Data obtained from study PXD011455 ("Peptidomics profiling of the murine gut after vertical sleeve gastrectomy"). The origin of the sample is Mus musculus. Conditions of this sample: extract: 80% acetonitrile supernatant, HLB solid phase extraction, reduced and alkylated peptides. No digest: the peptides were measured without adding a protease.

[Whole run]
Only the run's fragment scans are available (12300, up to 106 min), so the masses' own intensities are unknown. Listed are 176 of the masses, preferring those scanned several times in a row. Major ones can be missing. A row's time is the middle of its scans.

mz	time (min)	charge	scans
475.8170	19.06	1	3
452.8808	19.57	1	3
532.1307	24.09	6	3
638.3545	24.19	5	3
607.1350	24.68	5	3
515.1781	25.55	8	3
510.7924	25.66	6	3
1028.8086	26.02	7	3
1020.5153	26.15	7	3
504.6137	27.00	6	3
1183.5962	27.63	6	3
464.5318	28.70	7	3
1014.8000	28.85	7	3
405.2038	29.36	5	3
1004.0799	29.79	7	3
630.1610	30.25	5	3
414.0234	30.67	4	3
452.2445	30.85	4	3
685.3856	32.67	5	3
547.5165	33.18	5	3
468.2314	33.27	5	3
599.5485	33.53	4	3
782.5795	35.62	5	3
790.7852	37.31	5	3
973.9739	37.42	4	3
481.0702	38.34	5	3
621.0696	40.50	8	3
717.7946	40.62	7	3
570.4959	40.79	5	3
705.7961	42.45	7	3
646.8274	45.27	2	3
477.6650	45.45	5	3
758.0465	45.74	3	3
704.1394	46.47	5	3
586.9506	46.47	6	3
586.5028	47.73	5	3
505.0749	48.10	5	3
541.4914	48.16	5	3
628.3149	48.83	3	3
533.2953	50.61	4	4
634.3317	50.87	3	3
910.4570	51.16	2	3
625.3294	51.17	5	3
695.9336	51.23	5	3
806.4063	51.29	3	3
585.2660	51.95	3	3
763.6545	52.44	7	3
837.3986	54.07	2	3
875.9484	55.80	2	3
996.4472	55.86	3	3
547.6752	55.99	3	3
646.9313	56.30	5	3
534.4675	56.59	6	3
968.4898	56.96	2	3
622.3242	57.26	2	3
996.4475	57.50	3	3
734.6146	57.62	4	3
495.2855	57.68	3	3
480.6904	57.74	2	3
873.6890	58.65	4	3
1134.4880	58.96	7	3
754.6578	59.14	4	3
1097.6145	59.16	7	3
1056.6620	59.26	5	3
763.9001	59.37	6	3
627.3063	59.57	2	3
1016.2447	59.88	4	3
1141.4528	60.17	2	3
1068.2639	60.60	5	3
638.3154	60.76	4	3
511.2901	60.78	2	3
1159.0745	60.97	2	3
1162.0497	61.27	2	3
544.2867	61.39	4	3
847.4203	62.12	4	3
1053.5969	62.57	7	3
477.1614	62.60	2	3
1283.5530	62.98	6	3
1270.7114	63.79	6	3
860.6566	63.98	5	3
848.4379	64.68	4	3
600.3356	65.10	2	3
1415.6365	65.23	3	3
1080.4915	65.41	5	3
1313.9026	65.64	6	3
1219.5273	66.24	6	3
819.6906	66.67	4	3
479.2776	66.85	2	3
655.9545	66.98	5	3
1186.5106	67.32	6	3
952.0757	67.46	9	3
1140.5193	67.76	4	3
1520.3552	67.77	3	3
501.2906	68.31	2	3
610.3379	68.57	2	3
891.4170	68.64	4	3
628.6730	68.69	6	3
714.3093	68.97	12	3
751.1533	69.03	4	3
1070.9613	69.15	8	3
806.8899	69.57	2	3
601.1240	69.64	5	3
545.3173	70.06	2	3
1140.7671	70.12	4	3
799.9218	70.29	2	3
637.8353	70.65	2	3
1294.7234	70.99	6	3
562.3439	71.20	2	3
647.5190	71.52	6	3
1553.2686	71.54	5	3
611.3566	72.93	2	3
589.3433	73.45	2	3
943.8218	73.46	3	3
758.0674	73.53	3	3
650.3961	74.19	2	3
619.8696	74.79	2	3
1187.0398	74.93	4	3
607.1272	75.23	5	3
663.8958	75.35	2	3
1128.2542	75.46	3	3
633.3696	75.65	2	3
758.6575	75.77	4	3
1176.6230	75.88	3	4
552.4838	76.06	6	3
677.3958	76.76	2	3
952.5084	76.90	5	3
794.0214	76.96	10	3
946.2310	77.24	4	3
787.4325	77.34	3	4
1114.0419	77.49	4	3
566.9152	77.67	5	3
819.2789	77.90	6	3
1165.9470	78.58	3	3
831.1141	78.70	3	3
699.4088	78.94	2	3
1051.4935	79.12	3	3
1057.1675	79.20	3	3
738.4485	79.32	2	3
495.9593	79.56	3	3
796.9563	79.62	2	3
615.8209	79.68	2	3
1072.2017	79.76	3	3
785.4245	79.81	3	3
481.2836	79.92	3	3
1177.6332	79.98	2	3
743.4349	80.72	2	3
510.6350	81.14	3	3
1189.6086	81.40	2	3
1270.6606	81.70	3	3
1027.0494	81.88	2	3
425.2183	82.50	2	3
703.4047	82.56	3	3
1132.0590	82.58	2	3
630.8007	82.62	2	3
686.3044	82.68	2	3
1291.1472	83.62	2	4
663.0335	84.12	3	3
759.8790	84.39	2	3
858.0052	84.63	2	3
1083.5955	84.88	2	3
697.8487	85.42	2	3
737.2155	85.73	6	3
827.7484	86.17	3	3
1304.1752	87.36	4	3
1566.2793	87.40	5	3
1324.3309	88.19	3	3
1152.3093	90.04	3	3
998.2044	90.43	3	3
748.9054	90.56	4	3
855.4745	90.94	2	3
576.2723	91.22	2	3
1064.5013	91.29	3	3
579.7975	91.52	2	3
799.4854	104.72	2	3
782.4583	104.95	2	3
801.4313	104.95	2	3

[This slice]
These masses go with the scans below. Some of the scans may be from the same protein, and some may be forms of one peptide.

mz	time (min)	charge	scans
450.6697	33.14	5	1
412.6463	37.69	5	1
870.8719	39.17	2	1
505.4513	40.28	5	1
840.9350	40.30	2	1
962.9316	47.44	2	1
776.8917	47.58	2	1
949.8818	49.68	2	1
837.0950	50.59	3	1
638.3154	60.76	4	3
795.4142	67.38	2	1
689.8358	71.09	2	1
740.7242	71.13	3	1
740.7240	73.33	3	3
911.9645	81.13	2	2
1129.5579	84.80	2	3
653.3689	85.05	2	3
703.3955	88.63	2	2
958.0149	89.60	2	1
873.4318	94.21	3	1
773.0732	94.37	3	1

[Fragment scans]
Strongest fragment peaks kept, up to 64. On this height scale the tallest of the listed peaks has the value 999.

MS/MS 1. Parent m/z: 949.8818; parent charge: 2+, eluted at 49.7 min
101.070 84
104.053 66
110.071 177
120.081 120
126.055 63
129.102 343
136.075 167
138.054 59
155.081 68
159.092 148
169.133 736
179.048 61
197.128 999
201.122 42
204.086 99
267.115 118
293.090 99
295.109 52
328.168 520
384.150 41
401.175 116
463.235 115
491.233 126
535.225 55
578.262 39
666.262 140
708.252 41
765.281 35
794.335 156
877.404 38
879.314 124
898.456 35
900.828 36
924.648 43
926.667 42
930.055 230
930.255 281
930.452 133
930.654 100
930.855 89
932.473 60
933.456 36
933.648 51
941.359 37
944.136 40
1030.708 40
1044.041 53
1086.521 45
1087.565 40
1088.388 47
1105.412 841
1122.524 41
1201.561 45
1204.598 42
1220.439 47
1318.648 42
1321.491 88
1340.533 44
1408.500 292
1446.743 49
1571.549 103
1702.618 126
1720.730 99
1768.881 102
First choice: PVMYSTDPENGHMFNC(cam) 99%
Labelled peaks:
101.070 84 unknown
104.053 66 M immonium
110.071 177 H immonium
120.081 120 F immonium
126.055 63 unknown
129.102 343 unknown
136.075 167 Y immonium
138.054 59 unknown
155.081 68 unknown
159.092 148 unknown
169.133 736 a2
179.048 61 y1
197.128 999 b2
201.122 42 unknown
204.086 99 unknown
267.115 118 internal MY-28
293.090 99 y2
295.109 52 internal MY
328.168 520 b3
384.150 41 unknown
401.175 116 unknown
463.235 115 a4
491.233 126 b4
535.225 55 internal PENGH
578.262 39 b5
666.262 140 internal PENGHM
708.252 41 y5
765.281 35 y6
794.335 156 b7
877.404 38 unknown
879.314 124 y7
898.456 35 unknown
900.828 36 unknown
924.648 43 unknown
926.667 42 unknown
930.055 230 unknown
930.255 281 unknown
930.452 133 unknown
930.654 100 unknown
930.855 89 unknown
932.473 60 unknown
933.456 36 unknown
933.648 51 unknown
941.359 37 parent-17(2+)
944.136 40 unknown
1030.708 40 unknown
1044.041 53 unknown
1086.521 45 unknown
1087.565 40 unknown
1088.388 47 y9-17
1105.412 841 y9
1122.524 41 unknown
1201.561 45 unknown
1204.598 42 unknown
1220.439 47 y10
1318.648 42 unknown
1321.491 88 y11
1340.533 44 unknown
1408.500 292 y12
1446.743 49 unknown
1571.549 103 unknown
1702.618 126 y14
1720.730 99 b15
1768.881 102 unknown

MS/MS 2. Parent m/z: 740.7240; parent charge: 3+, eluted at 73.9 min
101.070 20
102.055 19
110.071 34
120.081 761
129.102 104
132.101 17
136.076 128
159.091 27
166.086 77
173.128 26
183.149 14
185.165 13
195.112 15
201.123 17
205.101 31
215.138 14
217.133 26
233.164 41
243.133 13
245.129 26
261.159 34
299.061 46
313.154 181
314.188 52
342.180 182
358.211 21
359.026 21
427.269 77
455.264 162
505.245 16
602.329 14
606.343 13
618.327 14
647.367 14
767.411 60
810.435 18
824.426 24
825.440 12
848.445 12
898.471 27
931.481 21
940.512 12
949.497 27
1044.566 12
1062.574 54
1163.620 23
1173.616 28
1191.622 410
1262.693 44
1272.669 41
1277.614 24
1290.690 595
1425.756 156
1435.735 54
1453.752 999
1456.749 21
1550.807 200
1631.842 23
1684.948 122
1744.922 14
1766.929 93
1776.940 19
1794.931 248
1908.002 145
First choice: IQRAHQNTLEVYPPFLFF 99%
Labelled peaks:
101.070 20 Q immonium
102.055 19 E immonium
110.071 34 H immonium
120.081 761 F immonium
129.102 104 unknown
132.101 17 unknown
136.076 128 Y immonium
159.091 27 unknown
166.086 77 y1
173.128 26 unknown
183.149 14 unknown
185.165 13 unknown
195.112 15 internal PP
201.123 17 unknown
205.101 31 unknown
215.138 14 internal TL
217.133 26 internal PF-28
233.164 41 internal FL-28
243.133 13 internal LE
245.129 26 internal PF
261.159 34 internal FL
299.061 46 unknown
313.154 181 y2
314.188 52 unknown
342.180 182 internal PPF
358.211 21 internal PFL
359.026 21 unknown
427.269 77 unknown
455.264 162 internal PPFL
505.245 16 internal YPPF
602.329 14 internal PPFLF
606.343 13 b5
618.327 14 unknown
647.367 14 unknown
767.411 60 y6
810.435 18 unknown
824.426 24 b14(2+)
825.440 12 unknown
848.445 12 b7
898.471 27 unknown
931.481 21 b8-18
940.512 12 unknown
949.497 27 b8
1044.566 12 b9-18
1062.574 54 b9
1163.620 23 a10
1173.616 28 b10-18
1191.622 410 b10
1262.693 44 a11
1272.669 41 b11-18
1277.614 24 unknown
1290.690 595 b11
1425.756 156 a12
1435.735 54 b12-18
1453.752 999 b12
1456.749 21 unknown
1550.807 200 b13
1631.842 23 unknown
1684.948 122 unknown
1744.922 14 unknown
1766.929 93 a15
1776.940 19 unknown
1794.931 248 b15
1908.002 145 b16

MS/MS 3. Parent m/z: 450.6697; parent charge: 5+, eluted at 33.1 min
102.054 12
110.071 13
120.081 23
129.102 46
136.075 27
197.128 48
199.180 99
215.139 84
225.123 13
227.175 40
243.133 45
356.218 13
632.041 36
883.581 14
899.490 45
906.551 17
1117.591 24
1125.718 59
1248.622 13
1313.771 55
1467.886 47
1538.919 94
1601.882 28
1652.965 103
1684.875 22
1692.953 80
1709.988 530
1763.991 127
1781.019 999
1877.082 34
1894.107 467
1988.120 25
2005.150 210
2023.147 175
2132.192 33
First choice: ILELAGNAARDNKKTRIIPR 90%
Labelled peaks:
102.054 12 E immonium
110.071 13 unknown
120.081 23 unknown
129.102 46 unknown
136.075 27 unknown
197.128 48 unknown
199.180 99 a2
215.139 84 internal LE-28
225.123 13 internal LE-18
227.175 40 b2
243.133 45 internal LE
356.218 13 b3
632.041 36 y17(3+)
883.581 14 y7
899.490 45 unknown
906.551 17 unknown
1117.591 24 unknown
1125.718 59 y9
1248.622 13 unknown
1313.771 55 unknown
1467.886 47 y12
1538.919 94 y13
1601.882 28 unknown
1652.965 103 y14
1684.875 22 unknown
1692.953 80 y15-17
1709.988 530 y15
1763.991 127 y16-17
1781.019 999 y16
1877.082 34 y17-17
1894.107 467 y17
1988.120 25 unknown
2005.150 210 y18-18
2023.147 175 y18
2132.192 33 unknown

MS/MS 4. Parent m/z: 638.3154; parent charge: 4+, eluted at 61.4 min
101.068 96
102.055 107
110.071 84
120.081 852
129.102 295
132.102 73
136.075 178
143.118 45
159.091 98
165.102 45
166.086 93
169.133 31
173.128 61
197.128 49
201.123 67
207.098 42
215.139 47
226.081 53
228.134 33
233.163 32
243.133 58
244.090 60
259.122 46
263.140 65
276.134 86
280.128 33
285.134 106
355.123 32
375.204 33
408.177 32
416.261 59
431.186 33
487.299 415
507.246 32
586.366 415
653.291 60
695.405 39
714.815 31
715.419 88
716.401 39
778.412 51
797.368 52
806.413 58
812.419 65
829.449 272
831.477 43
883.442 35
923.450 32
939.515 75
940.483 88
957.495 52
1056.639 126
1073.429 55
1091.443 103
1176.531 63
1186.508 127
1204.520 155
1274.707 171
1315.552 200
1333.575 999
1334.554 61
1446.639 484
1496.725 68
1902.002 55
First choice: FHMKDDTESLEIFQNEVARQL 99%
Labelled peaks:
101.068 96 unknown
102.055 107 E immonium
110.071 84 H immonium
120.081 852 F immonium
129.102 295 unknown
132.102 73 y1
136.075 178 unknown
143.118 45 unknown
159.091 98 unknown
165.102 45 unknown
166.086 93 unknown
169.133 31 unknown
173.128 61 internal SL-28
197.128 49 unknown
201.123 67 internal SL
207.098 42 unknown
215.139 47 unknown
226.081 53 internal NE-18
228.134 33 unknown
233.163 32 unknown
243.133 58 y2-17
244.090 60 internal NE
259.122 46 unknown
263.140 65 unknown
276.134 86 internal FQ
280.128 33 unknown
285.134 106 b2
355.123 32 unknown
375.204 33 unknown
408.177 32 unknown
416.261 59 y3
431.186 33 unknown
487.299 415 y4
507.246 32 unknown
586.366 415 y5
653.291 60 unknown
695.405 39 unknown
714.815 31 b12-18(2+)
715.419 88 unknown
716.401 39 unknown
778.412 51 unknown
797.368 52 b13(2+)
806.413 58 unknown
812.419 65 y7-17
829.449 272 y7
831.477 43 unknown
883.442 35 unknown
923.450 32 unknown
939.515 75 unknown
940.483 88 y8-17
957.495 52 unknown
1056.639 126 unknown
1073.429 55 b9-18
1091.443 103 b9
1176.531 63 a10
1186.508 127 b10-18
1204.520 155 b10
1274.707 171 unknown
1315.552 200 b11-18
1333.575 999 b11
1334.554 61 unknown
1446.639 484 b12
1496.725 68 unknown
1902.002 55 unknown

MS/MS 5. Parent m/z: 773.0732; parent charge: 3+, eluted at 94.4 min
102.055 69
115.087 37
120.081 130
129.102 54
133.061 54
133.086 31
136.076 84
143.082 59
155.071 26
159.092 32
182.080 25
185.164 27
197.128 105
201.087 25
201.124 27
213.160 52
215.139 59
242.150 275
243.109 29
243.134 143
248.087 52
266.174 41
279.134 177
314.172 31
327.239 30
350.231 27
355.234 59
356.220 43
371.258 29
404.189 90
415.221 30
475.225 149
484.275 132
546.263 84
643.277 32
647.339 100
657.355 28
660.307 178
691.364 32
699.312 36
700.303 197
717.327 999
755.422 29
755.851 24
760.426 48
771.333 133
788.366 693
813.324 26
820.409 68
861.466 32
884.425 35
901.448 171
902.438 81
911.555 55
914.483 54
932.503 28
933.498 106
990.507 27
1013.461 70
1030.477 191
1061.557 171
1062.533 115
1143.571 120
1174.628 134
First choice: AAVLEYLTAEILELAGNAARDN 99%
Labelled peaks:
102.055 69 E immonium
115.087 37 a2
120.081 130 unknown
129.102 54 unknown
133.061 54 y1
133.086 31 unknown
136.076 84 Y immonium
143.082 59 b2
155.071 26 unknown
159.092 32 unknown
182.080 25 unknown
185.164 27 internal VL-28
197.128 105 internal LT-18
201.087 25 internal AE
201.124 27 unknown
213.160 52 internal VL
215.139 59 internal LT
242.150 275 b3
243.109 29 internal AGN
243.134 143 internal LE
248.087 52 y2
266.174 41 unknown
279.134 177 unknown
314.172 31 internal AEI
327.239 30 a4
350.231 27 unknown
355.234 59 b4
356.220 43 internal EIL
371.258 29 unknown
404.189 90 y3
415.221 30 internal LTAE
475.225 149 y4
484.275 132 b5
546.263 84 y5
643.277 32 y6-17
647.339 100 b6
657.355 28 unknown
660.307 178 y6
691.364 32 unknown
699.312 36 y7-18
700.303 197 y7-17
717.327 999 y7
755.422 29 unknown
755.851 24 unknown
760.426 48 b7
771.333 133 y8-17
788.366 693 y8
813.324 26 unknown
820.409 68 unknown
861.466 32 b8
884.425 35 y9-17
901.448 171 y9
902.438 81 unknown
911.555 55 unknown
914.483 54 unknown
932.503 28 b9
933.498 106 unknown
990.507 27 unknown
1013.461 70 y10-17
1030.477 191 y10
1061.557 171 b10
1062.533 115 unknown
1143.571 120 y11
1174.628 134 b11

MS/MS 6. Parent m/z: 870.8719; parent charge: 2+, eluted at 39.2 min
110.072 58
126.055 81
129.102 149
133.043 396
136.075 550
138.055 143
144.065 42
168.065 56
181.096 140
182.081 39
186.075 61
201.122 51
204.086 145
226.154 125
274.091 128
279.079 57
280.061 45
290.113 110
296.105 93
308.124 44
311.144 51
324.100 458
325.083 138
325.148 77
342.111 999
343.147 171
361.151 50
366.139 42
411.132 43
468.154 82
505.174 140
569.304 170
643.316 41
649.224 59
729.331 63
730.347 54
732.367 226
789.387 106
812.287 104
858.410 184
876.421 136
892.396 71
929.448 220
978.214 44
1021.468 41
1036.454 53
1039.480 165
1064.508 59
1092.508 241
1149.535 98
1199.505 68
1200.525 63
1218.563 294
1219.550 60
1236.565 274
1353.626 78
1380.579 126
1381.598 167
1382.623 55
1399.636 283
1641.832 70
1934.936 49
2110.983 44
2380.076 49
First choice: ISC(cam)PKGSQAYGSYC(cam)Y 99%
Labelled peaks:
110.072 58 unknown
126.055 81 unknown
129.102 149 unknown
133.043 396 C(cam) immonium
136.075 550 Y immonium
138.055 143 unknown
144.065 42 unknown
168.065 56 unknown
181.096 140 unknown
182.081 39 y1
186.075 61 unknown
201.122 51 b2
204.086 145 unknown
226.154 125 internal PK
274.091 128 unknown
279.079 57 unknown
280.061 45 unknown
290.113 110 internal YGS-18
296.105 93 unknown
308.124 44 internal YGS
311.144 51 unknown
324.100 458 y2-18
325.083 138 unknown
325.148 77 unknown
342.111 999 y2
343.147 171 b3-18
361.151 50 b3
366.139 42 unknown
411.132 43 internal SYC(cam)
468.154 82 internal GSYC(cam)
505.174 140 y3
569.304 170 internal PKGSQA
643.316 41 b6
649.224 59 y5
729.331 63 unknown
730.347 54 b7
732.367 226 unknown
789.387 106 unknown
812.287 104 y6
858.410 184 b8
876.421 136 unknown
892.396 71 unknown
929.448 220 b9
978.214 44 unknown
1021.468 41 unknown
1036.454 53 unknown
1039.480 165 unknown
1064.508 59 a10
1092.508 241 b10
1149.535 98 b11
1199.505 68 unknown
1200.525 63 unknown
1218.563 294 b12-18
1219.550 60 b12-17
1236.565 274 b12
1353.626 78 unknown
1380.579 126 y12
1381.598 167 b13-18
1382.623 55 unknown
1399.636 283 b13
1641.832 70 unknown
1934.936 49 unknown
2110.983 44 unknown
2380.076 49 unknown

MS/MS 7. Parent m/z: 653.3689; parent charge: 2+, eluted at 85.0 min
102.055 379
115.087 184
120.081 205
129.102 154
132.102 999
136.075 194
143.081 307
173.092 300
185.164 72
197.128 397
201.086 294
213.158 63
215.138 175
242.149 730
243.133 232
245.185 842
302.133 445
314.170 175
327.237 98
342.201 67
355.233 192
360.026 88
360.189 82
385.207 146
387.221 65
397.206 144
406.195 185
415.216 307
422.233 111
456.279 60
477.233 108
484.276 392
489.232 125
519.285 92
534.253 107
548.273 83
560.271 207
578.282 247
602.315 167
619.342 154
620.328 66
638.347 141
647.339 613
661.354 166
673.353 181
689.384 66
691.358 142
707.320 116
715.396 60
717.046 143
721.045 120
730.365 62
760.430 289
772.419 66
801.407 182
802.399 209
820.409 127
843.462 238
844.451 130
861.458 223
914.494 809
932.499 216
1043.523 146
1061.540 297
Relative to scan 5, this peptide measures about 1011.47 Da lighter. Shared peaks include scan 5's b2, b3, b4, b5, b6, b9 and b10. Shifted by that mass: scan 5's y11 to 132.102 (y1 here).
First choice: AAVLEYLTAEIL 99%
Labelled peaks:
102.055 379 E immonium
115.087 184 a2
120.081 205 unknown
129.102 154 unknown
132.102 999 y1
136.075 194 Y immonium
143.081 307 b2
173.092 300 internal TA
185.164 72 internal VL-28
197.128 397 internal LT-18
201.086 294 internal AE
213.158 63 internal VL
215.138 175 internal LT
242.149 730 b3
243.133 232 internal LE
245.185 842 y2
302.133 445 internal TAE
314.170 175 internal AEI
327.237 98 a4
342.201 67 internal VLE
355.233 192 b4
360.026 88 unknown
360.189 82 unknown
385.207 146 unknown
387.221 65 unknown
397.206 144 unknown
406.195 185 internal LEY
415.216 307 internal LTAE
422.233 111 unknown
456.279 60 a5
477.233 108 unknown
484.276 392 b5
489.232 125 unknown
519.285 92 unknown
534.253 107 unknown
548.273 83 unknown
560.271 207 unknown
578.282 247 unknown
602.315 167 unknown
619.342 154 a6
620.328 66 unknown
638.347 141 unknown
647.339 613 b6
661.354 166 unknown
673.353 181 unknown
689.384 66 unknown
691.358 142 unknown
707.320 116 unknown
715.396 60 unknown
717.046 143 unknown
721.045 120 unknown
730.365 62 unknown
760.430 289 unknown
772.419 66 unknown
801.407 182 unknown
802.399 209 unknown
820.409 127 unknown
843.462 238 b8-18
844.451 130 unknown
861.458 223 unknown
914.494 809 b9-18
932.499 216 b9
1043.523 146 unknown
1061.540 297 b10

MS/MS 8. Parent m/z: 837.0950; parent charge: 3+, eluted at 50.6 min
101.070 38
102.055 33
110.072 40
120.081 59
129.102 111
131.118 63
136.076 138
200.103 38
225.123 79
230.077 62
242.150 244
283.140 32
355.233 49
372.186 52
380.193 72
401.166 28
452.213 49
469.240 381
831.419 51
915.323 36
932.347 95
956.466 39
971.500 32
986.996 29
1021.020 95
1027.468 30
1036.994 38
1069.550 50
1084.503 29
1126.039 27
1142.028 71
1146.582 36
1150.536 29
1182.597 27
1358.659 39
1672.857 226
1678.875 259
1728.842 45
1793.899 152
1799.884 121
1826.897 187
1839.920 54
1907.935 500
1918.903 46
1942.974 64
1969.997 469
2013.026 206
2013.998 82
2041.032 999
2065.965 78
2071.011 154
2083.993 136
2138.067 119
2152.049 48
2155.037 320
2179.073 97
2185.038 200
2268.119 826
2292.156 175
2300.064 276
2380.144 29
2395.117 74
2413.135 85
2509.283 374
First choice: IQLAAADARFWRNQAQEAPPGQA 90%
Labelled peaks:
101.070 38 Q immonium
102.055 33 E immonium
110.072 40 unknown
120.081 59 F immonium
129.102 111 unknown
131.118 63 unknown
136.076 138 unknown
200.103 38 y2-18
225.123 79 b2-17
230.077 62 unknown
242.150 244 b2
283.140 32 internal PGQ
355.233 49 b3
372.186 52 y4
380.193 72 internal PPGQ
401.166 28 unknown
452.213 49 y5-17
469.240 381 y5
831.419 51 parent-17(3+)
915.323 36 unknown
932.347 95 unknown
956.466 39 unknown
971.500 32 unknown
986.996 29 unknown
1021.020 95 b18(2+)
1027.468 30 unknown
1036.994 38 unknown
1069.550 50 b19(2+)
1084.503 29 unknown
1126.039 27 unknown
1142.028 71 unknown
1146.582 36 b21(2+)
1150.536 29 unknown
1182.597 27 unknown
1358.659 39 unknown
1672.857 226 unknown
1678.875 259 unknown
1728.842 45 unknown
1793.899 152 unknown
1799.884 121 unknown
1826.897 187 y16
1839.920 54 unknown
1907.935 500 unknown
1918.903 46 unknown
1942.974 64 unknown
1969.997 469 b17
2013.026 206 a18
2013.998 82 unknown
2041.032 999 b18
2065.965 78 unknown
2071.011 154 unknown
2083.993 136 y19
2138.067 119 b19
2152.049 48 unknown
2155.037 320 y20
2179.073 97 unknown
2185.038 200 unknown
2268.119 826 y21
2292.156 175 b21
2300.064 276 unknown
2380.144 29 unknown
2395.117 74 unknown
2413.135 85 unknown
2509.283 374 unknown

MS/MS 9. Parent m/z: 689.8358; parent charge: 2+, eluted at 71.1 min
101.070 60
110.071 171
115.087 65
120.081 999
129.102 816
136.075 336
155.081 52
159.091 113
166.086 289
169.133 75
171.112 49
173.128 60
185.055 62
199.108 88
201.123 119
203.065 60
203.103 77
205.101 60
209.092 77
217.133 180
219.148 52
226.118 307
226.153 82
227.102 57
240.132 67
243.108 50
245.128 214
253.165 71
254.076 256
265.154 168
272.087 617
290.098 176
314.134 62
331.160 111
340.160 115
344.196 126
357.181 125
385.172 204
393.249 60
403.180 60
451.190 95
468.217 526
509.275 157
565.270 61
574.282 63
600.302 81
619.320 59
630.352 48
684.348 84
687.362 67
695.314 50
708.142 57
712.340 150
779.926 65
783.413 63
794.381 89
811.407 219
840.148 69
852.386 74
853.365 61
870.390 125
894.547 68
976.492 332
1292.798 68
First choice: DSSLPQNQPFVF 99%
Labelled peaks:
101.070 60 Q immonium
110.071 171 unknown
115.087 65 unknown
120.081 999 F immonium
129.102 816 unknown
136.075 336 unknown
155.081 52 unknown
159.091 113 unknown
166.086 289 y1
169.133 75 unknown
171.112 49 unknown
173.128 60 unknown
185.055 62 b2-18
199.108 88 unknown
201.123 119 unknown
203.065 60 b2
203.103 77 unknown
205.101 60 unknown
209.092 77 unknown
217.133 180 unknown
219.148 52 unknown
226.118 307 unknown
226.153 82 unknown
227.102 57 unknown
240.132 67 unknown
243.108 50 unknown
245.128 214 unknown
253.165 71 unknown
254.076 256 unknown
265.154 168 y2
272.087 617 b3-18
290.098 176 b3
314.134 62 unknown
331.160 111 unknown
340.160 115 internal PQN
344.196 126 internal PFV
357.181 125 unknown
385.172 204 b4-18
393.249 60 unknown
403.180 60 b4
451.190 95 unknown
468.217 526 internal PQNQ
509.275 157 y4
565.270 61 internal PQNQP
574.282 63 unknown
600.302 81 unknown
619.320 59 unknown
630.352 48 unknown
684.348 84 unknown
687.362 67 unknown
695.314 50 unknown
708.142 57 unknown
712.340 150 internal PQNQPF
779.926 65 unknown
783.413 63 unknown
794.381 89 unknown
811.407 219 unknown
840.148 69 unknown
852.386 74 b8-18
853.365 61 b8-17
870.390 125 b8
894.547 68 unknown
976.492 332 y8
1292.798 68 unknown

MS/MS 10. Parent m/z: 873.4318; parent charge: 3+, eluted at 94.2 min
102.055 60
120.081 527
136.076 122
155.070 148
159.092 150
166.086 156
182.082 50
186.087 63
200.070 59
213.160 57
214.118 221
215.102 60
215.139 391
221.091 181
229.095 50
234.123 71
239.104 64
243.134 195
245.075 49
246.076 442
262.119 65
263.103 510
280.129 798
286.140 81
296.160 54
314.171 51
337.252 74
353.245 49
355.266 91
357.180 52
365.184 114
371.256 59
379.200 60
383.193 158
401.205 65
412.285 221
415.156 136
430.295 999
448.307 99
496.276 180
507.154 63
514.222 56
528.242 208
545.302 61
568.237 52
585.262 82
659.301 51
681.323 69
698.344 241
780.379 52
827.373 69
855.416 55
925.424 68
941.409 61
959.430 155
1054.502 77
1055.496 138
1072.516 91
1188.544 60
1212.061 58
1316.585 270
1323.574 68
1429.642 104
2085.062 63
First choice: EIASLDSENIDEILNNADVALVNF 90%
Labelled peaks:
102.055 60 a1
120.081 527 F immonium
136.076 122 unknown
155.070 148 unknown
159.092 150 unknown
166.086 156 y1
182.082 50 unknown
186.087 63 internal NA
200.070 59 unknown
213.160 57 internal LV
214.118 221 internal VN
215.102 60 internal DV
215.139 391 a2
221.091 181 unknown
229.095 50 internal NN
234.123 71 unknown
239.104 64 unknown
243.134 195 b2
245.075 49 internal DE
246.076 442 unknown
262.119 65 y2-18
263.103 510 y2-17
280.129 798 y2
286.140 81 internal ADV
296.160 54 b3-18
314.171 51 b3
337.252 74 unknown
353.245 49 unknown
355.266 91 unknown
357.180 52 unknown
365.184 114 unknown
371.256 59 unknown
379.200 60 y3
383.193 158 b4-18
401.205 65 b4
412.285 221 unknown
415.156 136 internal NNAD
430.295 999 unknown
448.307 99 unknown
496.276 180 b5-18
507.154 63 unknown
514.222 56 unknown
528.242 208 unknown
545.302 61 unknown
568.237 52 unknown
585.262 82 unknown
659.301 51 unknown
681.323 69 unknown
698.344 241 unknown
780.379 52 unknown
827.373 69 b8-18
855.416 55 unknown
925.424 68 unknown
941.409 61 unknown
959.430 155 b9
1054.502 77 b10-18
1055.496 138 b10-17
1072.516 91 b10
1188.544 60 unknown
1212.061 58 unknown
1316.585 270 b12
1323.574 68 unknown
1429.642 104 unknown
2085.062 63 unknown

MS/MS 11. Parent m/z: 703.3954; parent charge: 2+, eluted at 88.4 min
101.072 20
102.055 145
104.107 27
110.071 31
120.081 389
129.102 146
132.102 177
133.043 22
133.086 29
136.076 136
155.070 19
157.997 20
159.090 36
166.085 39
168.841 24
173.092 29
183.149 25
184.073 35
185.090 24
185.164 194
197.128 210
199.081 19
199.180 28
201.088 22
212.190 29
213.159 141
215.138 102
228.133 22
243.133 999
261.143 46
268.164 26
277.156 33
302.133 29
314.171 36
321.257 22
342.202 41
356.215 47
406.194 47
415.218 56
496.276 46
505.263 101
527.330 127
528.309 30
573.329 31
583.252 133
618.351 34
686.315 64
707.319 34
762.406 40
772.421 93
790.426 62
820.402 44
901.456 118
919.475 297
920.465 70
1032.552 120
First choice: VLEYLTAEILEL 99%
Labelled peaks:
101.072 20 unknown
102.055 145 E immonium
104.107 27 unknown
110.071 31 unknown
120.081 389 unknown
129.102 146 unknown
132.102 177 y1
133.043 22 unknown
133.086 29 unknown
136.076 136 Y immonium
155.070 19 unknown
157.997 20 unknown
159.090 36 unknown
166.085 39 unknown
168.841 24 unknown
173.092 29 internal TA
183.149 25 unknown
184.073 35 unknown
185.090 24 unknown
185.164 194 a2
197.128 210 internal LT-18
199.081 19 unknown
199.180 28 unknown
201.088 22 internal AE
212.190 29 unknown
213.159 141 b2
215.138 102 internal LT
228.133 22 unknown
243.133 999 y2-18
261.143 46 y2
268.164 26 unknown
277.156 33 internal YL
302.133 29 internal TAE
314.171 36 internal AEI
321.257 22 unknown
342.202 41 b3
356.215 47 y3-18
406.194 47 internal LEY
415.218 56 internal LTAE
496.276 46 unknown
505.263 101 b4
527.330 127 unknown
528.309 30 unknown
573.329 31 unknown
583.252 133 unknown
618.351 34 b5
686.315 64 unknown
707.319 34 unknown
762.406 40 unknown
772.421 93 b7-18
790.426 62 b7
820.402 44 unknown
901.456 118 b8-18
919.475 297 b8
920.465 70 unknown
1032.552 120 b9

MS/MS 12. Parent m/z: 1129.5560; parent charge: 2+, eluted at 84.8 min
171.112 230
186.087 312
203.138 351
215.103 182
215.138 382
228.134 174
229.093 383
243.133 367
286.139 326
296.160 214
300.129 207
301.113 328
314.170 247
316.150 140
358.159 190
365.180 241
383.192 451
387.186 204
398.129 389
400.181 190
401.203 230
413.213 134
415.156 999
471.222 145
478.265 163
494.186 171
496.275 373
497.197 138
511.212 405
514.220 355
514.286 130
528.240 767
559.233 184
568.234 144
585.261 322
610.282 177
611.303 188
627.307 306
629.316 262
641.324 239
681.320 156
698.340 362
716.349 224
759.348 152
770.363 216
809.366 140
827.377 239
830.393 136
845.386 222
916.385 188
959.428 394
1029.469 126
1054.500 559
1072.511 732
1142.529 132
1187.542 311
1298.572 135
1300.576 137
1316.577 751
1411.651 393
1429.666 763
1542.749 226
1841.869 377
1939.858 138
Against scan 10, the neutral mass is about 360.18 Da lighter. Shared peaks include that scan's b2, b3, b4, b9, b10 and b12.
First choice: EIASLDSENIDEILNNADVAL 99%
Labelled peaks:
171.112 230 internal VA
186.087 312 internal NA
203.138 351 y2
215.103 182 internal DV
215.138 382 a2
228.134 174 internal NI
229.093 383 internal NN
243.133 367 b2
286.139 326 internal ADV
296.160 214 b3-18
300.129 207 internal NNA
301.113 328 internal NAD
314.170 247 b3
316.150 140 internal SLD
358.159 190 internal IDE
365.180 241 unknown
383.192 451 b4-18
387.186 204 internal ASLD
398.129 389 unknown
400.181 190 internal NADV
401.203 230 b4
413.213 134 internal LNNA
415.156 999 internal NNAD
471.222 145 unknown
478.265 163 unknown
494.186 171 unknown
496.275 373 b5-18
497.197 138 unknown
511.212 405 unknown
514.220 355 unknown
514.286 130 b5
528.240 767 unknown
559.233 184 unknown
568.234 144 unknown
585.261 322 unknown
610.282 177 unknown
611.303 188 b6-18
627.307 306 unknown
629.316 262 b6
641.324 239 unknown
681.320 156 unknown
698.340 362 b7-18
716.349 224 b7
759.348 152 unknown
770.363 216 unknown
809.366 140 unknown
827.377 239 b8-18
830.393 136 unknown
845.386 222 b8
916.385 188 unknown
959.428 394 b9
1029.469 126 unknown
1054.500 559 b10-18
1072.511 732 b10
1142.529 132 unknown
1187.542 311 b11
1298.572 135 b12-18
1300.576 137 unknown
1316.577 751 b12
1411.651 393 b13-18
1429.666 763 b13
1542.749 226 b14
1841.869 377 b17
1939.858 138 b18-17

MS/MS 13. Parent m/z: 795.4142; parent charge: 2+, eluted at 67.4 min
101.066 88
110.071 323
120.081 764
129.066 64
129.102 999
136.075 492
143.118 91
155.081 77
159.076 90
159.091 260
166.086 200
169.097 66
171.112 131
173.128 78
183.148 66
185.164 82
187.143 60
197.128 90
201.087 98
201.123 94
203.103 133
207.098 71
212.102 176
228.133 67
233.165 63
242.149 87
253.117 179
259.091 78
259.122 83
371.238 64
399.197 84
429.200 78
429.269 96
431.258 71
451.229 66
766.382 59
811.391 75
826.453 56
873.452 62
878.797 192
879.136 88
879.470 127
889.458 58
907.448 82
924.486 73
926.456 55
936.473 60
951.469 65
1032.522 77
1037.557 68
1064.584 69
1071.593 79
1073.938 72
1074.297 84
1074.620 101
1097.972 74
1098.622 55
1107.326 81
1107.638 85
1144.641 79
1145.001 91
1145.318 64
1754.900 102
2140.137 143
First choice: SKEYGFVLLTGAASF 90%
Labelled peaks:
101.066 88 unknown
110.071 323 unknown
120.081 764 F immonium
129.066 64 unknown
129.102 999 unknown
136.075 492 Y immonium
143.118 91 unknown
155.081 77 unknown
159.076 90 unknown
159.091 260 unknown
166.086 200 y1
169.097 66 unknown
171.112 131 unknown
173.128 78 unknown
183.148 66 unknown
185.164 82 unknown
187.143 60 unknown
197.128 90 unknown
201.087 98 unknown
201.123 94 unknown
203.103 133 unknown
207.098 71 unknown
212.102 176 unknown
228.133 67 unknown
233.165 63 unknown
242.149 87 unknown
253.117 179 y2
259.091 78 unknown
259.122 83 unknown
371.238 64 unknown
399.197 84 unknown
429.200 78 unknown
429.269 96 unknown
431.258 71 unknown
451.229 66 unknown
766.382 59 unknown
811.391 75 b7
826.453 56 unknown
873.452 62 unknown
878.797 192 unknown
879.136 88 unknown
879.470 127 unknown
889.458 58 unknown
907.448 82 b8-17
924.486 73 b8
926.456 55 unknown
936.473 60 unknown
951.469 65 unknown
1032.522 77 unknown
1037.557 68 b9
1064.584 69 y11-18
1071.593 79 unknown
1073.938 72 unknown
1074.297 84 unknown
1074.620 101 unknown
1097.972 74 unknown
1098.622 55 unknown
1107.326 81 unknown
1107.638 85 unknown
1144.641 79 unknown
1145.001 91 unknown
1145.318 64 unknown
1754.900 102 unknown
2140.137 143 unknown

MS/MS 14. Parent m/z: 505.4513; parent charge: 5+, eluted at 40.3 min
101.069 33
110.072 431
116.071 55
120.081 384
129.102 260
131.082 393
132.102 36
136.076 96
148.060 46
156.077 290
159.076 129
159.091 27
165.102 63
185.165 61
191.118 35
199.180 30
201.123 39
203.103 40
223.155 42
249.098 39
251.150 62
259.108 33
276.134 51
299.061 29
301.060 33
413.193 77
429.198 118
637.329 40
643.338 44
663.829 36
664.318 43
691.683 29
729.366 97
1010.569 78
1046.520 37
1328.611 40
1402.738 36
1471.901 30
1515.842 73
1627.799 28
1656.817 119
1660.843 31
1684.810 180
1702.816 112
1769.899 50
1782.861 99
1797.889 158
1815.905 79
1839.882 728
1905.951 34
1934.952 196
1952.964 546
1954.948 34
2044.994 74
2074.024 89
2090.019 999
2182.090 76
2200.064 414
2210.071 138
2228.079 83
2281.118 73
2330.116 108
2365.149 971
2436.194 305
First choice: SAFQHLGWIRPGLGYGSRSC(cam)HH 90%
Labelled peaks:
101.069 33 Q immonium
110.072 431 H immonium
116.071 55 unknown
120.081 384 F immonium
129.102 260 unknown
131.082 393 a2
132.102 36 unknown
136.076 96 Y immonium
148.060 46 unknown
156.077 290 y1
159.076 129 b2
159.091 27 W immonium
165.102 63 unknown
185.165 61 unknown
191.118 35 unknown
199.180 30 unknown
201.123 39 unknown
203.103 40 unknown
223.155 42 internal HL-28
249.098 39 unknown
251.150 62 internal HL
259.108 33 unknown
276.134 51 internal FQ
299.061 29 unknown
301.060 33 unknown
413.193 77 internal FQH
429.198 118 unknown
637.329 40 unknown
643.338 44 unknown
663.829 36 unknown
664.318 43 unknown
691.683 29 unknown
729.366 97 unknown
1010.569 78 unknown
1046.520 37 unknown
1328.611 40 unknown
1402.738 36 unknown
1471.901 30 unknown
1515.842 73 unknown
1627.799 28 unknown
1656.817 119 unknown
1660.843 31 unknown
1684.810 180 unknown
1702.816 112 unknown
1769.899 50 unknown
1782.861 99 y15
1797.889 158 unknown
1815.905 79 unknown
1839.882 728 y16
1905.951 34 unknown
1934.952 196 y17-18
1952.964 546 y17
1954.948 34 unknown
2044.994 74 unknown
2074.024 89 unknown
2090.019 999 y18
2182.090 76 unknown
2200.064 414 y19-18
2210.071 138 unknown
2228.079 83 unknown
2281.118 73 unknown
2330.116 108 unknown
2365.149 971 y20
2436.194 305 y21

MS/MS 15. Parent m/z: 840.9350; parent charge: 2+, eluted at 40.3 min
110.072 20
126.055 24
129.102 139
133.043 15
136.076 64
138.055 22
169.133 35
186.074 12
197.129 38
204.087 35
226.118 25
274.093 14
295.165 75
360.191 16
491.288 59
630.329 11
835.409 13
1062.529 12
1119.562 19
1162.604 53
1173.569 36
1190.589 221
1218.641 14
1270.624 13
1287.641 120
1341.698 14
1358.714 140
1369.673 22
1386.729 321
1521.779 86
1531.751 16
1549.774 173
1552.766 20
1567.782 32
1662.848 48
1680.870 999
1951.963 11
First choice: KGNYSERVGAGAPVYL 99%
Labelled peaks:
110.072 20 unknown
126.055 24 unknown
129.102 139 unknown
133.043 15 unknown
136.076 64 Y immonium
138.055 22 unknown
169.133 35 internal PV-28
186.074 12 unknown
197.129 38 internal PV
204.087 35 unknown
226.118 25 internal GAP
274.093 14 unknown
295.165 75 y2
360.191 16 internal PVY
491.288 59 y4
630.329 11 unknown
835.409 13 b7
1062.529 12 b10
1119.562 19 b11
1162.604 53 unknown
1173.569 36 b12-17
1190.589 221 b12
1218.641 14 y12
1270.624 13 b13-17
1287.641 120 b13
1341.698 14 unknown
1358.714 140 a14
1369.673 22 b14-17
1386.729 321 b14
1521.779 86 a15
1531.751 16 b15-18
1549.774 173 b15
1552.766 20 y15
1567.782 32 unknown
1662.848 48 unknown
1680.870 999 parent
1951.963 11 unknown

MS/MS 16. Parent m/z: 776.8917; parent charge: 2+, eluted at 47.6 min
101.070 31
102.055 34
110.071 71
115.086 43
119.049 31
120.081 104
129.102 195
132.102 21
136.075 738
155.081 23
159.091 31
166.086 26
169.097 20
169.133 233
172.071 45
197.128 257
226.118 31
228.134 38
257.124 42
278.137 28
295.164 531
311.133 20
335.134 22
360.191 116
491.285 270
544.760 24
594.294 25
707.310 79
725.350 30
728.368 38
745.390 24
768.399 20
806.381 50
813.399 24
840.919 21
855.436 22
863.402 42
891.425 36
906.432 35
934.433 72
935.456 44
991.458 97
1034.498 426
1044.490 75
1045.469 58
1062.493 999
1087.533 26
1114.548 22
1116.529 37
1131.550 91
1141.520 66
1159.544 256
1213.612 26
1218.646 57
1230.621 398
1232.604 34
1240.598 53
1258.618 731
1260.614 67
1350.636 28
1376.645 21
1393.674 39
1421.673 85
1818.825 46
Against scan 15, this peptide measures about 128.09 Da lighter. Recurring here: that scan's y2, y4 and y12. Shifted by that mass: that scan's b7 to 707.310 (b6 here), b10 to 934.433 (b9 here), b11 to 991.458 (b10 here), b12 to 1062.493 (b11 here), b13 to 1159.544 (b12 here).
First choice: GNYSERVGAGAPVYL 99%
Labelled peaks:
101.070 31 unknown
102.055 34 E immonium
110.071 71 unknown
115.086 43 unknown
119.049 31 unknown
120.081 104 unknown
129.102 195 unknown
132.102 21 y1
136.075 738 Y immonium
155.081 23 unknown
159.091 31 unknown
166.086 26 unknown
169.097 20 internal AP
169.133 233 internal PV-28
172.071 45 b2
197.128 257 internal PV
226.118 31 internal GAP
228.134 38 internal VGA
257.124 42 internal GAGA
278.137 28 unknown
295.164 531 y2
311.133 20 unknown
335.134 22 b3
360.191 116 internal PVY
491.285 270 y4
544.760 24 unknown
594.294 25 unknown
707.310 79 b6
725.350 30 unknown
728.368 38 unknown
745.390 24 unknown
768.399 20 unknown
806.381 50 b7
813.399 24 unknown
840.919 21 unknown
855.436 22 unknown
863.402 42 b8
891.425 36 unknown
906.432 35 unknown
934.433 72 b9
935.456 44 unknown
991.458 97 b10
1034.498 426 a11
1044.490 75 b11-18
1045.469 58 b11-17
1062.493 999 b11
1087.533 26 unknown
1114.548 22 unknown
1116.529 37 unknown
1131.550 91 a12
1141.520 66 unknown
1159.544 256 b12
1213.612 26 unknown
1218.646 57 y12
1230.621 398 a13
1232.604 34 unknown
1240.598 53 b13-18
1258.618 731 b13
1260.614 67 unknown
1350.636 28 unknown
1376.645 21 unknown
1393.674 39 a14
1421.673 85 b14
1818.825 46 unknown

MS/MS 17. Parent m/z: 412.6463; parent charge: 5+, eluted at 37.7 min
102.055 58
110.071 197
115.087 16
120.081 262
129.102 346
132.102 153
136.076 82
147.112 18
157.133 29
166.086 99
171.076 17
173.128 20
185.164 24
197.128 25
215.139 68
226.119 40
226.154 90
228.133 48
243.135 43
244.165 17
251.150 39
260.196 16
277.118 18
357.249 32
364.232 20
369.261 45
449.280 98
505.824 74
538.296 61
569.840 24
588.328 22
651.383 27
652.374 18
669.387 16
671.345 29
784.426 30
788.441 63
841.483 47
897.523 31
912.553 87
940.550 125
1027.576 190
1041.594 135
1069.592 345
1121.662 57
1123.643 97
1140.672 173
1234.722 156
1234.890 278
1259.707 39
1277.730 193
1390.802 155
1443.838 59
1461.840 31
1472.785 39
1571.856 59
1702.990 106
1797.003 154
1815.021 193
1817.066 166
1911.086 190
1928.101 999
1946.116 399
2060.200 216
First choice: LENKAILHLGKDRDVPKL 99%
Labelled peaks:
102.055 58 E immonium
110.071 197 H immonium
115.087 16 unknown
120.081 262 unknown
129.102 346 unknown
132.102 153 y1
136.076 82 unknown
147.112 18 unknown
157.133 29 unknown
166.086 99 unknown
171.076 17 unknown
173.128 20 unknown
185.164 24 unknown
197.128 25 internal VP
215.139 68 a2
226.119 40 unknown
226.154 90 internal PK
228.133 48 unknown
243.135 43 b2
244.165 17 unknown
251.150 39 internal LH
260.196 16 y2
277.118 18 unknown
357.249 32 y3
364.232 20 y6(2+)
369.261 45 unknown
449.280 98 unknown
505.824 74 unknown
538.296 61 b5-18
569.840 24 unknown
588.328 22 unknown
651.383 27 b6-18
652.374 18 b6-17
669.387 16 b6
671.345 29 unknown
784.426 30 unknown
788.441 63 unknown
841.483 47 unknown
897.523 31 unknown
912.553 87 unknown
940.550 125 unknown
1027.576 190 y9
1041.594 135 unknown
1069.592 345 unknown
1121.662 57 unknown
1123.643 97 y10-17
1140.672 173 y10
1234.722 156 unknown
1234.890 278 unknown
1259.707 39 y11-18
1277.730 193 y11
1390.802 155 y12
1443.838 59 unknown
1461.840 31 unknown
1472.785 39 unknown
1571.856 59 unknown
1702.990 106 unknown
1797.003 154 unknown
1815.021 193 unknown
1817.066 166 y16
1911.086 190 b17-17
1928.101 999 b17
1946.116 399 y17
2060.200 216 unknown

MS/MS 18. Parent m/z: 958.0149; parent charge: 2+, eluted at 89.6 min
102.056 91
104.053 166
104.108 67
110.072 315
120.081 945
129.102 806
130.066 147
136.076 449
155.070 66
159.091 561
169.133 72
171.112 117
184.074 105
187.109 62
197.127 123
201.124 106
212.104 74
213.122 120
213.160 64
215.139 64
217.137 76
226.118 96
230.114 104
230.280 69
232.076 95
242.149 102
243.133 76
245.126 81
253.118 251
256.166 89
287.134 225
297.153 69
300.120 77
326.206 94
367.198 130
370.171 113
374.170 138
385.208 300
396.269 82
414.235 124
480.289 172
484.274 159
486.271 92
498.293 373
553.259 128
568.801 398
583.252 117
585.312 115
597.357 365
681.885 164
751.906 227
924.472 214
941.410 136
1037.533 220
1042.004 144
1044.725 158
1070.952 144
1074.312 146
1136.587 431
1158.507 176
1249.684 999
Relative to scan 13, this peptide measures about 325.20 Da heavier. Shared peaks include scan 13's y2. Moved by the same mass: that scan's b7 to 1136.587 (b10 here), b8 to 1249.684 (b11 here).
First choice: (ac)-AVLSKEYGFVLLTGAASF 90%
Labelled peaks:
102.056 91 E immonium
104.053 166 unknown
104.108 67 unknown
110.072 315 unknown
120.081 945 F immonium
129.102 806 unknown
130.066 147 unknown
136.076 449 Y immonium
155.070 66 unknown
159.091 561 unknown
169.133 72 unknown
171.112 117 unknown
184.074 105 unknown
187.109 62 unknown
197.127 123 unknown
201.124 106 unknown
212.104 74 internal TGA-18
213.122 120 b2
213.160 64 unknown
215.139 64 unknown
217.137 76 unknown
226.118 96 unknown
230.114 104 internal TGA
230.280 69 unknown
232.076 95 unknown
242.149 102 unknown
243.133 76 unknown
245.126 81 unknown
253.118 251 y2
256.166 89 unknown
287.134 225 internal GAAS
297.153 69 unknown
300.120 77 unknown
326.206 94 b3
367.198 130 unknown
370.171 113 unknown
374.170 138 unknown
385.208 300 unknown
396.269 82 unknown
414.235 124 unknown
480.289 172 unknown
484.274 159 unknown
486.271 92 unknown
498.293 373 unknown
553.259 128 y6
568.801 398 b10(2+)
583.252 117 unknown
585.312 115 unknown
597.357 365 unknown
681.885 164 b12(2+)
751.906 227 y14(2+)
924.472 214 unknown
941.410 136 unknown
1037.533 220 b9
1042.004 144 unknown
1044.725 158 unknown
1070.952 144 unknown
1074.312 146 unknown
1136.587 431 b10
1158.507 176 unknown
1249.684 999 b11

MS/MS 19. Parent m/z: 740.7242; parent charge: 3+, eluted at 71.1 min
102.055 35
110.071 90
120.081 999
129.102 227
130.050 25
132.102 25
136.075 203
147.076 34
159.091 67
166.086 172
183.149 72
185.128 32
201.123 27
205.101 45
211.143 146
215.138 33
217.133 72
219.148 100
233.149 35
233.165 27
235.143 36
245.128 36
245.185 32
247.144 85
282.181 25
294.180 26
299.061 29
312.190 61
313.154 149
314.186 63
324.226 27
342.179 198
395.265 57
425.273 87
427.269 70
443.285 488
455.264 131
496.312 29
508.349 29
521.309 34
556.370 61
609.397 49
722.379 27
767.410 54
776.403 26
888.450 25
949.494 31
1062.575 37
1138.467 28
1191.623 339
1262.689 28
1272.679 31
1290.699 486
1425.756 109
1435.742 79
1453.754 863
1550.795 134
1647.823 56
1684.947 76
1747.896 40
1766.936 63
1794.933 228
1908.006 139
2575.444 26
The same precursor as scan 2, but 3 min earlier. Shared peaks include scan 2's b11, b12, b13, b15, b16, y1, y2 and y6.
First choice: IQRAHQNTLEVYPPFLFF 99%
Labelled peaks:
102.055 35 E immonium
110.071 90 H immonium
120.081 999 F immonium
129.102 227 unknown
130.050 25 unknown
132.102 25 unknown
136.075 203 Y immonium
147.076 34 unknown
159.091 67 unknown
166.086 172 y1
183.149 72 unknown
185.128 32 unknown
201.123 27 unknown
205.101 45 unknown
211.143 146 unknown
215.138 33 internal TL
217.133 72 internal PF-28
219.148 100 unknown
233.149 35 unknown
233.165 27 unknown
235.143 36 unknown
245.128 36 internal PF
245.185 32 unknown
247.144 85 unknown
282.181 25 unknown
294.180 26 unknown
299.061 29 unknown
312.190 61 unknown
313.154 149 y2
314.186 63 unknown
324.226 27 unknown
342.179 198 internal PPF
395.265 57 unknown
425.273 87 unknown
427.269 70 unknown
443.285 488 unknown
455.264 131 internal PPFL
496.312 29 unknown
508.349 29 unknown
521.309 34 unknown
556.370 61 unknown
609.397 49 unknown
722.379 27 unknown
767.410 54 y6
776.403 26 unknown
888.450 25 unknown
949.494 31 b8
1062.575 37 b9
1138.467 28 unknown
1191.623 339 b10
1262.689 28 a11
1272.679 31 b11-18
1290.699 486 b11
1425.756 109 a12
1435.742 79 b12-18
1453.754 863 b12
1550.795 134 b13
1647.823 56 unknown
1684.947 76 unknown
1747.896 40 unknown
1766.936 63 a15
1794.933 228 b15
1908.006 139 b16
2575.444 26 unknown

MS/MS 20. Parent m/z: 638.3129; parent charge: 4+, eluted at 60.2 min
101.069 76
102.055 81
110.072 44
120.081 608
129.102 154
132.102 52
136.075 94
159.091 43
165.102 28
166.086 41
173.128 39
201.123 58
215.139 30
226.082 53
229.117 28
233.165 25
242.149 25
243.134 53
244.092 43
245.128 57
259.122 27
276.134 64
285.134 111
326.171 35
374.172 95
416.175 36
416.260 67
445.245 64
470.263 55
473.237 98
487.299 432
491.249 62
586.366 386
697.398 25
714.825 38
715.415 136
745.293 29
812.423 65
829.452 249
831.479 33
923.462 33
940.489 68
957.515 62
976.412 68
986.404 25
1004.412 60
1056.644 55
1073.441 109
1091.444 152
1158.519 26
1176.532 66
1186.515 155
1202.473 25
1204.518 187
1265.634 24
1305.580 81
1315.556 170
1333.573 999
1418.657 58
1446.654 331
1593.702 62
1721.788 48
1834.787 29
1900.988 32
Same precursor as scan 4. The peaks in common include that scan's b10, b11, b12, y1, y3, y4, y5 and y7.
First choice: FHMKDDTESLEIFQNEVARQL 99%
Labelled peaks:
101.069 76 Q immonium
102.055 81 E immonium
110.072 44 H immonium
120.081 608 F immonium
129.102 154 unknown
132.102 52 y1
136.075 94 unknown
159.091 43 unknown
165.102 28 unknown
166.086 41 unknown
173.128 39 internal SL-28
201.123 58 internal SL
215.139 30 unknown
226.082 53 internal NE-18
229.117 28 internal EV
233.165 25 unknown
242.149 25 y2-18
243.134 53 y2-17
244.092 43 internal NE
245.128 57 unknown
259.122 27 unknown
276.134 64 internal FQ
285.134 111 b2
326.171 35 unknown
374.172 95 unknown
416.175 36 b3
416.260 67 y3
445.245 64 unknown
470.263 55 unknown
473.237 98 unknown
487.299 432 y4
491.249 62 unknown
586.366 386 y5
697.398 25 y6-18
714.825 38 b12-18(2+)
715.415 136 y6
745.293 29 unknown
812.423 65 y7-17
829.452 249 y7
831.479 33 unknown
923.462 33 unknown
940.489 68 y8-17
957.515 62 y8
976.412 68 a8
986.404 25 b8-18
1004.412 60 b8
1056.644 55 unknown
1073.441 109 b9-18
1091.444 152 b9
1158.519 26 unknown
1176.532 66 a10
1186.515 155 b10-18
1202.473 25 unknown
1204.518 187 b10
1265.634 24 unknown
1305.580 81 a11
1315.556 170 b11-18
1333.573 999 b11
1418.657 58 a12
1446.654 331 b12
1593.702 62 unknown
1721.788 48 b14
1834.787 29 unknown
1900.988 32 unknown

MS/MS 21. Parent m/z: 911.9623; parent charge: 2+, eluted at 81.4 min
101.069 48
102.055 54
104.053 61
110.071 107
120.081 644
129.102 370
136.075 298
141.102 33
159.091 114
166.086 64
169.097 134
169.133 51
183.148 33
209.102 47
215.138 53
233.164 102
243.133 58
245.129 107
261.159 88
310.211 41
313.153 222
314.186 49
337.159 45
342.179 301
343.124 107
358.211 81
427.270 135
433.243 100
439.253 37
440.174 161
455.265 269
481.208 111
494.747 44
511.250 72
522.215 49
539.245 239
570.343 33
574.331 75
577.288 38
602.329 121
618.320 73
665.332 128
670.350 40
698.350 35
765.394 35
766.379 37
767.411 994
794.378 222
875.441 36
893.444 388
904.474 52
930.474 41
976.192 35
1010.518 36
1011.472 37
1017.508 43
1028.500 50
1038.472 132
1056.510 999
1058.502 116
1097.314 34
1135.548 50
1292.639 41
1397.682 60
Compared with scan 2, this peptide measures about 397.24 Da lighter. The peaks in common include scan 2's y1, y2 and y6. Moved by the same mass: that scan's b5 to 209.102 (b2 here), b9 to 665.332 (b6 here), b10 to 794.378 (b7 here), b11 to 893.444 (b8 here), b12 to 1056.510 (b9 here).
First choice: AHQNTLEVYPPFLFF 99%
Labelled peaks:
101.069 48 Q immonium
102.055 54 E immonium
104.053 61 unknown
110.071 107 H immonium
120.081 644 F immonium
129.102 370 unknown
136.075 298 Y immonium
141.102 33 unknown
159.091 114 unknown
166.086 64 y1
169.097 134 unknown
169.133 51 unknown
183.148 33 unknown
209.102 47 b2
215.138 53 internal TL
233.164 102 internal FL-28
243.133 58 internal LE
245.129 107 internal PF
261.159 88 internal FL
310.211 41 unknown
313.153 222 y2
314.186 49 unknown
337.159 45 b3
342.179 301 internal PPF
343.124 107 unknown
358.211 81 internal PFL
427.270 135 unknown
433.243 100 unknown
439.253 37 unknown
440.174 161 unknown
455.265 269 internal PPFL
481.208 111 unknown
494.747 44 unknown
511.250 72 unknown
522.215 49 unknown
539.245 239 unknown
570.343 33 unknown
574.331 75 unknown
577.288 38 b10(2+)
602.329 121 internal PPFLF
618.320 73 unknown
665.332 128 b6
670.350 40 y5
698.350 35 unknown
765.394 35 unknown
766.379 37 a7
767.411 994 y6
794.378 222 b7
875.441 36 b8-18
893.444 388 b8
904.474 52 unknown
930.474 41 y7
976.192 35 unknown
1010.518 36 unknown
1011.472 37 unknown
1017.508 43 unknown
1028.500 50 unknown
1038.472 132 unknown
1056.510 999 b9
1058.502 116 unknown
1097.314 34 unknown
1135.548 50 b10-18
1292.639 41 unknown
1397.682 60 b12

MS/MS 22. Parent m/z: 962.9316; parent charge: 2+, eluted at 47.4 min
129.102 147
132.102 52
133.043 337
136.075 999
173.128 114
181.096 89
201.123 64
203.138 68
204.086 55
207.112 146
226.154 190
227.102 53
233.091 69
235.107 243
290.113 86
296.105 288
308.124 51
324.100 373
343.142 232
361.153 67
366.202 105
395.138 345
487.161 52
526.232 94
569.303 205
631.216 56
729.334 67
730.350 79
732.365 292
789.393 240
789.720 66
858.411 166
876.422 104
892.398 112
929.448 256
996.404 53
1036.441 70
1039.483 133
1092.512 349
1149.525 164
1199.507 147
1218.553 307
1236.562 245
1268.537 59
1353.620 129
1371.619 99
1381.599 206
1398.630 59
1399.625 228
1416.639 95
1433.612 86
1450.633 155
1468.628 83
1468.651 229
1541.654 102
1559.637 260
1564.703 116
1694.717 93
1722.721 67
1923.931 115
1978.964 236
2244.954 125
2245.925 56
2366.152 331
Relative to scan 6, this peptide measures about 184.12 Da heavier. The peaks in common include scan 6's b3, b7, b8, b9, b10, b11, b12 and b13. Moved by the same mass: scan 6's y1 to 366.202 (y3 here), y2 to 526.232 (y4 here), y6 to 996.404 (y8 here), y12 to 1564.703 (y14 here).
First choice: ISC(cam)PKGSQAYGSYC(cam)YAL 99%
Labelled peaks:
129.102 147 unknown
132.102 52 y1
133.043 337 C(cam) immonium
136.075 999 Y immonium
173.128 114 a2
181.096 89 unknown
201.123 64 b2
203.138 68 y2
204.086 55 unknown
207.112 146 internal AY-28
226.154 190 internal PK
227.102 53 unknown
233.091 69 unknown
235.107 243 internal AY
290.113 86 internal YGS-18
296.105 288 internal YC(cam)-28
308.124 51 internal YGS
324.100 373 internal YC(cam)
343.142 232 b3-18
361.153 67 b3
366.202 105 y3
395.138 345 internal C(cam)YA
487.161 52 internal YC(cam)Y
526.232 94 y4
569.303 205 internal PKGSQA
631.216 56 unknown
729.334 67 unknown
730.350 79 b7
732.365 292 unknown
789.393 240 unknown
789.720 66 unknown
858.411 166 b8
876.422 104 unknown
892.398 112 unknown
929.448 256 b9
996.404 53 y8
1036.441 70 unknown
1039.483 133 unknown
1092.512 349 b10
1149.525 164 b11
1199.507 147 unknown
1218.553 307 b12-18
1236.562 245 b12
1268.537 59 unknown
1353.620 129 unknown
1371.619 99 unknown
1381.599 206 unknown
1398.630 59 unknown
1399.625 228 b13
1416.639 95 unknown
1433.612 86 unknown
1450.633 155 y13-17
1468.628 83 unknown
1468.651 229 unknown
1541.654 102 b14-18
1559.637 260 unknown
1564.703 116 y14
1694.717 93 a15
1722.721 67 b15
1923.931 115 unknown
1978.964 236 unknown
2244.954 125 unknown
2245.925 56 unknown
2366.152 331 unknown

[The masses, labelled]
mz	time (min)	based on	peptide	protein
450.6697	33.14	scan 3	ILELAGNAARDNKKTRIIPR	H2ac4 (or a close relative)
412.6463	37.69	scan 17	LENKAILHLGKDRDVPKL	Htatip2
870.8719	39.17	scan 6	ISC(cam)PKGSQAYGSYC(cam)Y	Reg3b
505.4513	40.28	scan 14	SAFQHLGWIRPGLGYGSRSC(cam)HH	Mgst3
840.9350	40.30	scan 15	KGNYSERVGAGAPVYL	H2ac4 (or a close relative)
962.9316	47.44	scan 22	ISC(cam)PKGSQAYGSYC(cam)YAL	Reg3b
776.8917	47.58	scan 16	GNYSERVGAGAPVYL	H2ac4 (or a close relative)
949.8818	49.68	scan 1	PVMYSTDPENGHMFNC(cam)	Mgst3
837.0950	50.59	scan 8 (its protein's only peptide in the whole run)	IQLAAADARFWRNQAQEAPPGQA	Dpp3 (rests on one peptide)
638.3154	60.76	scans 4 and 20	FHMKDDTESLEIFQNEVARQL	Erp44
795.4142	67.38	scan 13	SKEYGFVLLTGAASF	Mgst3
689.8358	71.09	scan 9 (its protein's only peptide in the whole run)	DSSLPQNQPFVF	Fkbp2 (rests on one peptide)
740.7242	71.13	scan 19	IQRAHQNTLEVYPPFLFF	Mgst3
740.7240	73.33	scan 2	IQRAHQNTLEVYPPFLFF	Mgst3
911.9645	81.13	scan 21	AHQNTLEVYPPFLFF	Mgst3
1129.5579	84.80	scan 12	EIASLDSENIDEILNNADVAL	Erp44
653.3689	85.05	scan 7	AAVLEYLTAEIL	H2ac4 (or a close relative)
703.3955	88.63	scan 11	VLEYLTAEILEL	H2ac4 (or a close relative)
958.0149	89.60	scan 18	(ac)-AVLSKEYGFVLLTGAASF	Mgst3
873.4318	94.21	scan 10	EIASLDSENIDEILNNADVALVNF	Erp44
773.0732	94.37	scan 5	AAVLEYLTAEILELAGNAARDN	H2ac4 (or a close relative)

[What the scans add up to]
- Scans 1, 2, 13, 14, 18, 19 and 21: 6 peptides of Glutathione S-transferase 3, mitochondrial (Mgst3, Q9CPU4). These scans cover residues 2-19, 41-74 and 132-153 of its 153 residues.
- Scans 3, 5, 7, 11, 15 and 16: 6 peptides of Histone H2A type 1-B (H2ac4, C0HKE1). These scans cover residues 37-82 of its 130 residues. Each could also come from a close relative.
- Scans 4, 10, 12 and 20: 3 peptides of Endoplasmic reticulum resident protein 44 (Erp44, Q9D1Q6). These scans cover residues 30-53 and 267-287 of its 406 residues.
- Scans 6 and 22: 2 peptides of Regenerating islet-derived protein 3-beta (Reg3b, P35230). These scans cover residues 38-54 of its 175 residues.